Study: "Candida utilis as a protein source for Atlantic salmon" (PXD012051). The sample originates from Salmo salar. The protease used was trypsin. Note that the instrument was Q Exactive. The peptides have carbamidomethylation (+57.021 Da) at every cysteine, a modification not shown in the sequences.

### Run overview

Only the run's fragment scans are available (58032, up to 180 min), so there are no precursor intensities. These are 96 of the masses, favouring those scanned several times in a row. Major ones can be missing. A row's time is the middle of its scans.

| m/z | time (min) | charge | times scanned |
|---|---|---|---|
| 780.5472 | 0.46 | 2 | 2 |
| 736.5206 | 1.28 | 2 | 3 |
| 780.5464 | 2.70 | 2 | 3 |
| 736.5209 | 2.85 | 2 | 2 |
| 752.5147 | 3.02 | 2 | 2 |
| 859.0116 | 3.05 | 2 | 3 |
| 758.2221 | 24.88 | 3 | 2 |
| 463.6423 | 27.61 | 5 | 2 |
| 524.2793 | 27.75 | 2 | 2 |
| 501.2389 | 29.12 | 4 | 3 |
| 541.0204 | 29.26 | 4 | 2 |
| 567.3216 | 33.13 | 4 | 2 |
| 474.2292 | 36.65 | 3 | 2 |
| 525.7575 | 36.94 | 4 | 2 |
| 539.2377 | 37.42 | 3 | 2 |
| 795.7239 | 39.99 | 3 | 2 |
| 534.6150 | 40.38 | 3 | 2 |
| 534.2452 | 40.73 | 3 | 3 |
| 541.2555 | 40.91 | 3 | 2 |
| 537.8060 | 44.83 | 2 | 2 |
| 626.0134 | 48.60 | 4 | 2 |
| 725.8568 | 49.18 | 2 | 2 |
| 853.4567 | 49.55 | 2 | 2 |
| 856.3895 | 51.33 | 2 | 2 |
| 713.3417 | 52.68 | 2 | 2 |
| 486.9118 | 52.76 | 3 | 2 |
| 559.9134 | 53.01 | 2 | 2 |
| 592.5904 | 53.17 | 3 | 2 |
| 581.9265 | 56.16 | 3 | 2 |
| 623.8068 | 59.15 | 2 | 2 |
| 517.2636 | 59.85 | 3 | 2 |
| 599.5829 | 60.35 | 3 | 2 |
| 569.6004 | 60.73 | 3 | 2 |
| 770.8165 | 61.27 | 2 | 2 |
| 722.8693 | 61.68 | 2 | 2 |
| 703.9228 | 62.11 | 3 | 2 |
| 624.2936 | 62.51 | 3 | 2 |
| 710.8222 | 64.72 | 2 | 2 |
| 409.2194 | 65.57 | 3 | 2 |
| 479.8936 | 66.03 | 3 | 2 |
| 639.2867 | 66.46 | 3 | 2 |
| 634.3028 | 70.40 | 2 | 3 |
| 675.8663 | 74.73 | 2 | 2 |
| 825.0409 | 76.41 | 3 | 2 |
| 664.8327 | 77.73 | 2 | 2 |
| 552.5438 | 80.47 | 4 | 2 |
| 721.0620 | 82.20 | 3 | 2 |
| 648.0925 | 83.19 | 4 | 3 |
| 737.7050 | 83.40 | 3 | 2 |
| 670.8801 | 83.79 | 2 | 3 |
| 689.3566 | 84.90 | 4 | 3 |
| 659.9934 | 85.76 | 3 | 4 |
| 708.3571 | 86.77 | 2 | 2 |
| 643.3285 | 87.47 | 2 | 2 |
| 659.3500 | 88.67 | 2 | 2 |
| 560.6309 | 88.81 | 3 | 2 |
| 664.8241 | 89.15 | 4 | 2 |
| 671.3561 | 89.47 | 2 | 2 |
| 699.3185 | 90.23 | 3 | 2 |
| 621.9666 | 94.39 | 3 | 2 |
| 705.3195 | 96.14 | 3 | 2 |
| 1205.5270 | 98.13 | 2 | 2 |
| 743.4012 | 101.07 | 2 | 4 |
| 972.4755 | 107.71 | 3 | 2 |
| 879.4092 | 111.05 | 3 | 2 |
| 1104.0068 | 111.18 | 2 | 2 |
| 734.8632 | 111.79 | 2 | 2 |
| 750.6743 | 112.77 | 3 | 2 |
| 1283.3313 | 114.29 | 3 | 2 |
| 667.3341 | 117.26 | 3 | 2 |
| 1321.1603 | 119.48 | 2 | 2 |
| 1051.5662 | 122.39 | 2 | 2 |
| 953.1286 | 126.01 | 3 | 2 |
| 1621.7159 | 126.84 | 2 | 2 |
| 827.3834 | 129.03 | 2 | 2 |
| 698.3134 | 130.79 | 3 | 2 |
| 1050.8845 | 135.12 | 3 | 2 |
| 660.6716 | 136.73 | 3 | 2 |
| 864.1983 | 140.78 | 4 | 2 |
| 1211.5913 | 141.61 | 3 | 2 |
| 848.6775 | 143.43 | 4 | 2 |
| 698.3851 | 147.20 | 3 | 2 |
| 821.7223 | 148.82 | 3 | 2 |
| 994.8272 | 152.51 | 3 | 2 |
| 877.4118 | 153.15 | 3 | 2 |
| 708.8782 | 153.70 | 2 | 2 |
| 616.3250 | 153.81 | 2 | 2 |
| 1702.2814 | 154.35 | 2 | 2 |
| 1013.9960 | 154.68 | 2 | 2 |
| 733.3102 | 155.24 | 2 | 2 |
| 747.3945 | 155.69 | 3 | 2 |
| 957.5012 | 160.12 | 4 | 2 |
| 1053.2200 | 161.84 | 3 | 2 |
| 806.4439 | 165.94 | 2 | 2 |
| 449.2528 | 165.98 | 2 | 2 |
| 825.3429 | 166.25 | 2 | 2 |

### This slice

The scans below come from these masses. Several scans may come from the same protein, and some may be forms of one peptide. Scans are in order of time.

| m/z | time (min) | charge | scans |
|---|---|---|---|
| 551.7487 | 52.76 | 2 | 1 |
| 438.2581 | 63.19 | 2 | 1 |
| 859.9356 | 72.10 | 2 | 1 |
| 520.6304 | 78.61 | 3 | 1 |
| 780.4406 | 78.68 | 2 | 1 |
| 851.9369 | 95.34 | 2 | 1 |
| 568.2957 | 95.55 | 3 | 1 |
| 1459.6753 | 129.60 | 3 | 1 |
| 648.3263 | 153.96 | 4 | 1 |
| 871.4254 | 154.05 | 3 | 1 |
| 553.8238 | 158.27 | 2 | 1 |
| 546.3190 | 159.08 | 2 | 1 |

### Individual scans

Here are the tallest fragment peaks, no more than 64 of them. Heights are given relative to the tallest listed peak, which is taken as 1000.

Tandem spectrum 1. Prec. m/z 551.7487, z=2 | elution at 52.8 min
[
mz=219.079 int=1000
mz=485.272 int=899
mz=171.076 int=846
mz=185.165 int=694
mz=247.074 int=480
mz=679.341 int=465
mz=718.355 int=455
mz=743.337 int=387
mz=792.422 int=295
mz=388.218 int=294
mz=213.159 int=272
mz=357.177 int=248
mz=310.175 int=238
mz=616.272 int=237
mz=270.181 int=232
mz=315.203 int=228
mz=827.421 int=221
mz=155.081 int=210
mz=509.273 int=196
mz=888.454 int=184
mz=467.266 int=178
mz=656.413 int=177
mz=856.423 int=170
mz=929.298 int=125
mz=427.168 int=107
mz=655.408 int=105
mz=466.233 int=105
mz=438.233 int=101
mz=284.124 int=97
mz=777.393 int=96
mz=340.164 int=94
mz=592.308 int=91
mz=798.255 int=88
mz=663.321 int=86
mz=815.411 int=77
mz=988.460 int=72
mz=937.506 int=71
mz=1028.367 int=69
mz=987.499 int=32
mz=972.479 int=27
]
What each peak is: 310.18 y2+ | 438.23 y3+ | 509.27 y4+ | 743.34 y6+ | 856.42 y7+ | 247.07 b2+ | 592.31 y5-CH4SO+ | 679.34 y6-CH4SO+ | 792.42 y7-CH4SO+ | 219.08 a2+
Putative peptide: DMLSM[Oxidation]AQYK
Estimated confidence: confident, 99%
Other candidates: n/a

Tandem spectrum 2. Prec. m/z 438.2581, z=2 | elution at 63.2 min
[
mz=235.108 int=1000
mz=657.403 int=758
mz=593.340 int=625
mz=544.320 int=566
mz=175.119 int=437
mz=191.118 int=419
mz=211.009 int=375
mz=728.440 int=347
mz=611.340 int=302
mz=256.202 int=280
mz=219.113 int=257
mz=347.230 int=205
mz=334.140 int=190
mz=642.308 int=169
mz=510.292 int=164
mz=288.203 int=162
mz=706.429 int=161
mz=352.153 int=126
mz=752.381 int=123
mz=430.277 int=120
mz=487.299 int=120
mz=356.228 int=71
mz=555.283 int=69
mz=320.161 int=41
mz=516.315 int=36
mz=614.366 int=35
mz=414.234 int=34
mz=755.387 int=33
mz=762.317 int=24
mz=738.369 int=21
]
What each peak is: 175.12 y1+ | 487.30 y4+ | 544.32 y5+ | 657.40 y6+ | 728.44 y7+ | 219.11 b2+ | 356.23 y3-NH3+ | 191.12 a2+
Putative peptide: FALGNVVR
Estimated confidence: confident, 99%
Other candidates: n/a

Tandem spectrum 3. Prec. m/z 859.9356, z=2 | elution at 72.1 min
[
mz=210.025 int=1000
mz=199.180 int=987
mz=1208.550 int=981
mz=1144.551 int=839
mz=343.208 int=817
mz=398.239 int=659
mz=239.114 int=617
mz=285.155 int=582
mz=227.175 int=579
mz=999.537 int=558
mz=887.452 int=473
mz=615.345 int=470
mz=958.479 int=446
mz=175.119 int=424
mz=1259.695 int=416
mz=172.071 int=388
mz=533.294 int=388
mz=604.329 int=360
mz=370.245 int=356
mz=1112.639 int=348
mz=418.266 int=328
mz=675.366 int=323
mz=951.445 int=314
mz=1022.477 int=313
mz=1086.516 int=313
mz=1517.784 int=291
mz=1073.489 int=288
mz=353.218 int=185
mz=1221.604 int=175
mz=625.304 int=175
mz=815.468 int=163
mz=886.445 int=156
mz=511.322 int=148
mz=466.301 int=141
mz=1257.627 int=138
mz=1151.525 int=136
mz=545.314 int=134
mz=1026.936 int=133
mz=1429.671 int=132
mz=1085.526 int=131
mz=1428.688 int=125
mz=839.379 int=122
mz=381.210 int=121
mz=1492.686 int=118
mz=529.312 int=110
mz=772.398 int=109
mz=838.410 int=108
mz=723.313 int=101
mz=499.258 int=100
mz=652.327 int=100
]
What each peak is: 418.27 y4+ | 533.29 y5+ | 604.33 y6+ | 675.37 y7+ | 951.45 y9+ | 1022.48 y10+ | 1151.53 y11+ | 1208.55 y12+ | 1492.69 y15+ | 227.18 b2+ | 398.24 b4+ | 511.32 b5+ | 887.45 y9-CH4SO+ | 958.48 y10-CH4SO+ | 1144.55 y12-CH4SO+ | 1257.63 y13-CH4SO+ | 1428.69 y15-CH4SO+ | 381.21 b4-NH3+ | 199.18 a2+ | 370.25 a4+ | 285.16 internal-IGN
Putative peptide: IIGNIGEAM[Oxidation]EAADATVK
Estimated confidence: confident, 99%
Other candidates: n/a

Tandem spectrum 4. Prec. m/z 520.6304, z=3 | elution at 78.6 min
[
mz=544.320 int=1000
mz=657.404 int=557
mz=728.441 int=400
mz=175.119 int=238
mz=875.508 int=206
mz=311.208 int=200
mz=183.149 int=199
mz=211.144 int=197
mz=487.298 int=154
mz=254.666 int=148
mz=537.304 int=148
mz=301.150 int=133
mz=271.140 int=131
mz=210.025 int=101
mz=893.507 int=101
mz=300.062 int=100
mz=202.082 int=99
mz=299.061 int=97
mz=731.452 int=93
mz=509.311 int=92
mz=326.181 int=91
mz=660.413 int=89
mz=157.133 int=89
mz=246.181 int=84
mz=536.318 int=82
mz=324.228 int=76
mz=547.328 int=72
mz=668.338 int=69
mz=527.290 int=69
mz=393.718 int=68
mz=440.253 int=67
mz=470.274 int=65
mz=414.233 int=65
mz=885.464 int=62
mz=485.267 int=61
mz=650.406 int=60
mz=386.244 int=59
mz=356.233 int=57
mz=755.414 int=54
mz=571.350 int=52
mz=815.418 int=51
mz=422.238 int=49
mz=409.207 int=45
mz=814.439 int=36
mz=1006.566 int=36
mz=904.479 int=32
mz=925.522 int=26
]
Against scan 2, the neutral mass is about 684.37 Da heavier. Shared peaks include scan 2's y1+, y4+, y5+, y6+ and y7+.
What each peak is: 175.12 y1+ | 487.30 y4+ | 544.32 y5+ | 657.40 y6+ | 728.44 y7+ | 875.51 y8+ | 356.23 y3-NH3+ | 470.27 y4-NH3+ | 527.29 y5-NH3+ | 326.18 b3-H2O+ | 536.32 b5-H2O+ | 668.34 b6-NH3+ | 815.42 b7-NH3+ | 885.46 b8-H2O+ | 183.15 internal-PI-CO | 211.14 internal-PI | 271.14 internal-GNV
Putative peptide: QSKPIMFALGNVVR
Estimated confidence: confident, 99%
Other candidates: n/a

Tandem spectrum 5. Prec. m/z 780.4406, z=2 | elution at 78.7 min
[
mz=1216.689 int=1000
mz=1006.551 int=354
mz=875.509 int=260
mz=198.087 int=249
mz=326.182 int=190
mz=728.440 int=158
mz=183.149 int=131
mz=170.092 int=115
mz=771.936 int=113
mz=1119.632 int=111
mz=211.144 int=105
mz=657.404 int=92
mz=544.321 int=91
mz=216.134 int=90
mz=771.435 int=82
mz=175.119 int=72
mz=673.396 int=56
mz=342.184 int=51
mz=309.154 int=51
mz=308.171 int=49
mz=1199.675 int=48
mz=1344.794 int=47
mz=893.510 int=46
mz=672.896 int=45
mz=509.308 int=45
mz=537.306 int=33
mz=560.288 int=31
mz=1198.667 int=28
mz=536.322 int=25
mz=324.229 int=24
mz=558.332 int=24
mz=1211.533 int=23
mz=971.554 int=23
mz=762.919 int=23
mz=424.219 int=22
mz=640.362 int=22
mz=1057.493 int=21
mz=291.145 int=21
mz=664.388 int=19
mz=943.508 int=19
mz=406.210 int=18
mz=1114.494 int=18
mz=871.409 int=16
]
The same neutral mass as scan 4, at another charge and at about the same time. The peaks in common include scan 4's y1+, y5+, y6+, y7+ and y8+.
What each peak is: 175.12 y1+ | 544.32 y5+ | 657.40 y6+ | 728.44 y7+ | 875.51 y8+ | 1006.55 y9+ | 1119.63 y10+ | 1216.69 y11+ | 1344.79 y12+ | 672.90 y12++ | 664.39 y12-NH3++ | 198.09 b2-H2O+ | 326.18 b3-H2O+ | 424.22 b4-NH3+ | 536.32 b5-H2O+ | 537.31 b5-NH3+ | 771.44 prec-H2O++ | 183.15 internal-PI-CO | 211.14 internal-PI | 216.13 internal-SK | 342.18 internal-PIM | 560.29 internal-PIMFA | 673.40 y12++ iso1 | 771.94 prec-H2O++ iso1
Putative peptide: QSKPIMFALGNVVR
Estimated confidence: confident, 99%
Other candidates: n/a

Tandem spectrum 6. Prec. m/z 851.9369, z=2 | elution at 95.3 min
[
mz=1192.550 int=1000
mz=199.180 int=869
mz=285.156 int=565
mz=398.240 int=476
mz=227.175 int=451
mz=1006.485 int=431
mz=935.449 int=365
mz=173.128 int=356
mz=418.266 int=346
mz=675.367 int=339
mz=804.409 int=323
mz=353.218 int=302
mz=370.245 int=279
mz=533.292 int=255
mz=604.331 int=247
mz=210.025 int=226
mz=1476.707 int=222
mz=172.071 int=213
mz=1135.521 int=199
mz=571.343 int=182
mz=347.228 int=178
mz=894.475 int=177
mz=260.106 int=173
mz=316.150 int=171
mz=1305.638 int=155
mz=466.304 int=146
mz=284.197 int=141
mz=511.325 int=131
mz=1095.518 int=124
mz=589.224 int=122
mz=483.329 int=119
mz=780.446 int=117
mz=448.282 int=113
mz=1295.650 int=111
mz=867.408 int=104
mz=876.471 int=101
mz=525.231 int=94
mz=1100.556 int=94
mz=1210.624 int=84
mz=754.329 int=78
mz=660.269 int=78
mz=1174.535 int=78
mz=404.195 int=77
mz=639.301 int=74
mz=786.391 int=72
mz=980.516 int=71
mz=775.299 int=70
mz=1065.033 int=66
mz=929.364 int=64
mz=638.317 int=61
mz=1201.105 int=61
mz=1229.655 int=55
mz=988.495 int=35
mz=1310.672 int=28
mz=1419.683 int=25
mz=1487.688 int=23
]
Against scan 3, the neutral mass is about 16.00 Da lighter. Recurring here: that scan's b2+, b4+, b5+, y4+, y5+, y6+ and y7+. Moved by the same mass: scan 3's y9+ to 935.45, y10+ to 1006.49, y11+ to 1135.52, y12+ to 1192.55, y15+ to 1476.71.
What each peak is: 347.23 y3+ | 418.27 y4+ | 533.29 y5+ | 604.33 y6+ | 675.37 y7+ | 804.41 y8+ | 935.45 y9+ | 1006.49 y10+ | 1135.52 y11+ | 1192.55 y12+ | 1305.64 y13+ | 1419.68 y14+ | 1476.71 y15+ | 227.18 b2+ | 284.20 b3+ | 398.24 b4+ | 511.33 b5+ | 1174.54 y12-H2O+ | 199.18 a2+ | 370.25 a4+ | 483.33 a5+ | 172.07 internal-GN | 285.16 internal-IGN
Putative peptide: IIGNIGEAMEAADATVK
Estimated confidence: confident, 99%
Other candidates: n/a

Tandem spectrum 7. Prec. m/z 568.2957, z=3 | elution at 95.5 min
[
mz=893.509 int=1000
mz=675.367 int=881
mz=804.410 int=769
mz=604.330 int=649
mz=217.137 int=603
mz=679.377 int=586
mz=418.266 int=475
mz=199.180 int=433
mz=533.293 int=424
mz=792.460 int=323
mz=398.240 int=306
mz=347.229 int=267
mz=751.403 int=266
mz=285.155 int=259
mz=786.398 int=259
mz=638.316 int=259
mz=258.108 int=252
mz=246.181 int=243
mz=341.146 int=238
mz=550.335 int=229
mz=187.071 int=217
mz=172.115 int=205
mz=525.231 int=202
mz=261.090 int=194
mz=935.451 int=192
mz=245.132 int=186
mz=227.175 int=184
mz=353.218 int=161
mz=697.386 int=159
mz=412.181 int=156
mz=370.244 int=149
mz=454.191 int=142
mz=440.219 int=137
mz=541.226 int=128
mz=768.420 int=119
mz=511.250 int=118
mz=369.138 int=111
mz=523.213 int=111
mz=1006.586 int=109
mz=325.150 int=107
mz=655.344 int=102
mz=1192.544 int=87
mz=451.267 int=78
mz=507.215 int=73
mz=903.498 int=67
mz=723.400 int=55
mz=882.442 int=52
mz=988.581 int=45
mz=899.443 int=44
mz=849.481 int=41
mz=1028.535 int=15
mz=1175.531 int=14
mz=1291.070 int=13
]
Same neutral mass as scan 6, at another charge and at about the same time. The peaks in common include that scan's y3+, y4+, y5+, y6+, y7+, y8+, y9+ and y12+.
What each peak is: 246.18 y2+ | 347.23 y3+ | 418.27 y4+ | 533.29 y5+ | 604.33 y6+ | 675.37 y7+ | 804.41 y8+ | 935.45 y9+ | 1192.54 y12+ | 227.18 b2+ | 398.24 b4+ | 697.39 b7+ | 768.42 b8+ | 786.40 y8-H2O+ | 1175.53 y12-NH3+ | 550.34 b6-H2O+ | 679.38 b7-H2O+ | 751.40 b8-NH3+ | 882.44 b9-NH3+ | 199.18 a2+ | 370.24 a4+ | 187.07 internal-GE | 258.11 internal-GEA | 261.09 internal-ME | 285.16 internal-IGN
Putative peptide: IIGNIGEAMEAADATVK
Estimated confidence: confident, 99%
Other candidates: n/a

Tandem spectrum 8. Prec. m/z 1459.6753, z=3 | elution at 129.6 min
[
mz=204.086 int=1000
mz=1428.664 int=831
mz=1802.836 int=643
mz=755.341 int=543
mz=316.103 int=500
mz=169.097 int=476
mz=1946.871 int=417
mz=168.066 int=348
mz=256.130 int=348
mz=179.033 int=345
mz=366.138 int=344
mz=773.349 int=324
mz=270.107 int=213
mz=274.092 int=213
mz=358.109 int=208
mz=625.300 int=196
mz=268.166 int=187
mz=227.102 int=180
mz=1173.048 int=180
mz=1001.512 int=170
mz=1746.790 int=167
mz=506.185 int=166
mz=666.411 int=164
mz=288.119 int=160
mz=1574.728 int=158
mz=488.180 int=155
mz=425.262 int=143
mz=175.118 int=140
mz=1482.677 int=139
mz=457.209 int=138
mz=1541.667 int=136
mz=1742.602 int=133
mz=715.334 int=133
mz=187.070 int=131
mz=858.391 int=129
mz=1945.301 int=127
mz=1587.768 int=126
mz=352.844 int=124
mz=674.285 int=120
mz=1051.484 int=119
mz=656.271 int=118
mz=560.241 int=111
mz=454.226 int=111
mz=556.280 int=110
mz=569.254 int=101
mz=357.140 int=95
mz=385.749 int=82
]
What each peak is: 175.12 y1+ | 425.26 y3+ | 666.41 y5+ | 1428.66 y12+ | 1746.79 y15+ | 1946.87 y17+ | 1574.73 y28++ | 1802.84 y32++ | 187.07 b2+ | 288.12 b3+ | 506.19 b5+ | 674.29 b7+ | 773.35 b8+ | 270.11 b3-H2O+ | 488.18 b5-H2O+ | 656.27 b7-H2O+ | 755.34 b8-H2O+ | 169.10 internal-PA | 227.10 internal-PE | 256.13 internal-SPA | 268.17 internal-PAV | 457.21 internal-VPEM | 625.30 internal-PAVPEM
Putative peptide: GETMSPAVPEMVSVSDTLTWQALAQ[Deamidated]CGTPECSSAMLQHLR
Estimated confidence: leaning, 75%
Other candidates: GETMSPAVPEMVSVSDTLTWQ[Deamidated]ALAQCGTPECSSAMLQHLR - doubtful, 10%
The doubt is over which residue is modified.

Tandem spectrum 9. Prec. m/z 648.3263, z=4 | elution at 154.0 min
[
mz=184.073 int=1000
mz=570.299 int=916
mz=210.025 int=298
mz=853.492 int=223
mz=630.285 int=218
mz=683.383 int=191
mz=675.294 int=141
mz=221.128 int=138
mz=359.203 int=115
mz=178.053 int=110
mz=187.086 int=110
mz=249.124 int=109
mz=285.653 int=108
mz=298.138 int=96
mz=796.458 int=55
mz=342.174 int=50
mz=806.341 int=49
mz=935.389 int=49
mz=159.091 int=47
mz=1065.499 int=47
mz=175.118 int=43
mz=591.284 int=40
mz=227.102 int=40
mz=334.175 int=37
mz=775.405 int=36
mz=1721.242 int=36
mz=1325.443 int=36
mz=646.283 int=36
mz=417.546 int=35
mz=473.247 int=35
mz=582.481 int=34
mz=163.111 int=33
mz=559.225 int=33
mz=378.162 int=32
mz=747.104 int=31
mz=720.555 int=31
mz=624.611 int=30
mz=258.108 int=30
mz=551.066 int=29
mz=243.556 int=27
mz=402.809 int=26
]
What each peak is: 175.12 y1+ | 359.20 y3+ | 473.25 y4+ | 570.30 y5+ | 285.65 y5++ | 683.38 y6+ | 796.46 y7+ | 853.49 y8+ | 249.12 b2+ | 378.16 b3+ | 675.29 b6+ | 806.34 b7+ | 935.39 b8+ | 342.17 y3-NH3+ | 221.13 a2+ | 227.10 internal-EP | 258.11 internal-DAA | 298.14 internal-PEA | 334.18 internal-AVY
Putative peptide: TFEPEAMEVDAAVYALGLLPNPSR
Estimated confidence: confident, 99%
Other candidates: n/a

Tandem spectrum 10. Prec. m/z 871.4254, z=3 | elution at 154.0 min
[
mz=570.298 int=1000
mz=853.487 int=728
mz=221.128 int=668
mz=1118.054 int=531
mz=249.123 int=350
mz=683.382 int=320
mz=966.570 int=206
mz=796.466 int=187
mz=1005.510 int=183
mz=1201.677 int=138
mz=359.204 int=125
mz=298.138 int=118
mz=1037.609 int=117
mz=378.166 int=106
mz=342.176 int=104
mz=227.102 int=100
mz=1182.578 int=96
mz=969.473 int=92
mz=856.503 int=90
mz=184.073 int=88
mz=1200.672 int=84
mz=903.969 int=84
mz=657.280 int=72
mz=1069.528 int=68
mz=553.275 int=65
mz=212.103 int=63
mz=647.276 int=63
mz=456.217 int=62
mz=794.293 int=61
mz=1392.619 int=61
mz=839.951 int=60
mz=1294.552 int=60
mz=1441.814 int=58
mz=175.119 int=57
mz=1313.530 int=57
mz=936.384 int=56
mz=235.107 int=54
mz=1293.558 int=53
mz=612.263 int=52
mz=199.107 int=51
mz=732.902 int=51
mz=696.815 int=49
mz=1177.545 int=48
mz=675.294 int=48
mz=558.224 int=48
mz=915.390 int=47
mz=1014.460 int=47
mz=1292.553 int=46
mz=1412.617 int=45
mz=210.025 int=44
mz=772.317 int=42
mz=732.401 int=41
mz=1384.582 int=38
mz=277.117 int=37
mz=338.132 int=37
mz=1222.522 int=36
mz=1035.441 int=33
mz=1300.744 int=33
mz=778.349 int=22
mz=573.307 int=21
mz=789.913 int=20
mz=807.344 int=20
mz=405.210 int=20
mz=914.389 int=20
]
Relative to scan 9, the neutral mass is about 21.98 Da heavier. The peaks in common include that scan's b3+, b6+, y1+, y3+, y5+, y6+, y7+ and y8+.
What each peak is: 175.12 y1+ | 359.20 y3+ | 570.30 y5+ | 683.38 y6+ | 796.47 y7+ | 853.49 y8+ | 966.57 y9+ | 1037.61 y10+ | 1200.67 y11+ | 1441.81 y14+ | 789.91 y15++ | 903.97 y17++ | 1069.53 y20++ | 1118.05 y21++ | 1182.58 y22++ | 249.12 b2+ | 378.17 b3+ | 675.29 b6+ | 1313.53 b12+ | 342.18 y3-NH3+ | 456.22 y4-NH3+ | 553.28 y5-NH3+ | 657.28 b6-H2O+ | 221.13 a2+ | 199.11 internal-EP-CO | 212.10 internal-PN | 227.10 internal-EP | 235.11 internal-YA | 277.12 internal-FE | 298.14 internal-PEA | 405.21 internal-AAVY | 558.22 internal-PEAME
Putative peptide: TFEPEAMEVDAAVYALGLLPNPSR + a sodium ion in place of a proton (+21.982 Da) (site open)
Estimated confidence: fairly confident, 90%
Other candidates: n/a

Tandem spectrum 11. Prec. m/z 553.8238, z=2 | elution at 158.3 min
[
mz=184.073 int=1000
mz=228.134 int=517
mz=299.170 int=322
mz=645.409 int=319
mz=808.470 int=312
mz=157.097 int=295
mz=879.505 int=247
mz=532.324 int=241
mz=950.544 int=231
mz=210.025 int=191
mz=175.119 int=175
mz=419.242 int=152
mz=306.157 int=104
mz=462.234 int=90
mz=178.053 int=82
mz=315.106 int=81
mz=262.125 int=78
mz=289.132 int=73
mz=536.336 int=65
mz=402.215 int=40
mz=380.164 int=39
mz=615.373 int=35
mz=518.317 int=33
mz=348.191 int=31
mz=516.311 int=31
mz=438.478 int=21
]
What each peak is: 175.12 y1+ | 306.16 y2+ | 419.24 y3+ | 532.32 y4+ | 645.41 y5+ | 808.47 y6+ | 879.51 y7+ | 950.54 y8+ | 157.10 b1+ | 228.13 b2+ | 299.17 b3+ | 462.23 b4+ | 289.13 y2-NH3+ | 402.22 y3-NH3+ | 348.19 internal-AYL
Putative peptide: [Carbamyl]-LAAYLILMR
Estimated confidence: fairly confident, 90%
Other candidates: n/a

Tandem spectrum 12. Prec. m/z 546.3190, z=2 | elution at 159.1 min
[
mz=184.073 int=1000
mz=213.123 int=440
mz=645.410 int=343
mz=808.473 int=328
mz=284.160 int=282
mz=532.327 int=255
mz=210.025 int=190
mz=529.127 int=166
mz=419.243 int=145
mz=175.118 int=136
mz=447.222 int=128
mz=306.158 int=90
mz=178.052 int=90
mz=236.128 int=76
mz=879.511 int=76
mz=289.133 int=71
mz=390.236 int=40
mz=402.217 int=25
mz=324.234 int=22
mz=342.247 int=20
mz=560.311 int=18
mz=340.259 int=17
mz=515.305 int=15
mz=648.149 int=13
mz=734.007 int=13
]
Against scan 11, the neutral mass is about 15.01 Da lighter. Recurring here: that scan's y1+, y2+, y3+, y4+, y5+, y6+ and y7+. Moved by the same mass: that scan's b2+ to 213.12, b3+ to 284.16, b4+ to 447.22.
What each peak is: 175.12 y1+ | 306.16 y2+ | 419.24 y3+ | 532.33 y4+ | 645.41 y5+ | 808.47 y6+ | 879.51 y7+ | 213.12 b2+ | 284.16 b3+ | 447.22 b4+ | 560.31 b5+ | 289.13 y2-NH3+ | 402.22 y3-NH3+ | 515.31 y4-NH3+ | 340.26 internal-LIL | 390.24 internal-YLI
Putative peptide: [Formyl]-LAAYLILMR
Estimated confidence: fairly confident, 90%
Other candidates: n/a

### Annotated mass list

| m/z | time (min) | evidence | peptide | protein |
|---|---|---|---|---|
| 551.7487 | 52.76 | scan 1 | DMLSM[Oxidation]AQYK | Apolipoprotein B-100 (A0A1S3M854) |
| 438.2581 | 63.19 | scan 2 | FALGNVVR | Apolipoprotein B-100 (A0A1S3M854) |
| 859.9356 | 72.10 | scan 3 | IIGNIGEAM[Oxidation]EAADATVK | Apolipoprotein B-100 (A0A1S3M854) |
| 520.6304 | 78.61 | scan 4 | QSKPIMFALGNVVR | Apolipoprotein B-100 (A0A1S3M854) |
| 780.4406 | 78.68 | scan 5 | QSKPIMFALGNVVR | Apolipoprotein B-100 (A0A1S3M854) |
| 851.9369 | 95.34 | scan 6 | IIGNIGEAMEAADATVK | Apolipoprotein B-100 (A0A1S3M854) |
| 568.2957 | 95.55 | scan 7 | IIGNIGEAMEAADATVK | Apolipoprotein B-100 (A0A1S3M854) |
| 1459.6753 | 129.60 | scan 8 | GETMSPAVPEMVSVSDTLTWQALAQ[Deamidated]CGTPECSSAMLQHLR (site uncertain) | Apolipoprotein B-100 (A0A1S3M854) |
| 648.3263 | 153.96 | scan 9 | TFEPEAMEVDAAVYALGLLPNPSR | Apolipoprotein B-100 (A0A1S3M854) |
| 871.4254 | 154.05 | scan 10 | TFEPEAMEVDAAVYALGLLPNPSR and a sodium ion in place of a proton (+21.982 Da), position not fixed by the fragments | Apolipoprotein B-100 (A0A1S3M854) |
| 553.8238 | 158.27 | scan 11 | [Carbamyl]-LAAYLILMR | Apolipoprotein B-100 (A0A1S3M854) |
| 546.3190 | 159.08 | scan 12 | [Formyl]-LAAYLILMR | Apolipoprotein B-100 (A0A1S3M854) |

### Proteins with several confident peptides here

- Scans 1, 2, 3, 4, 5, 6, 7, 8, 9, 10, 11 and 12: 7 peptides of Apolipoprotein B-100 (LOC106571178, A0A1S3M854). These scans cover residues 350-413, 418-440, 481-497 and 549-557 of its 3313 residues.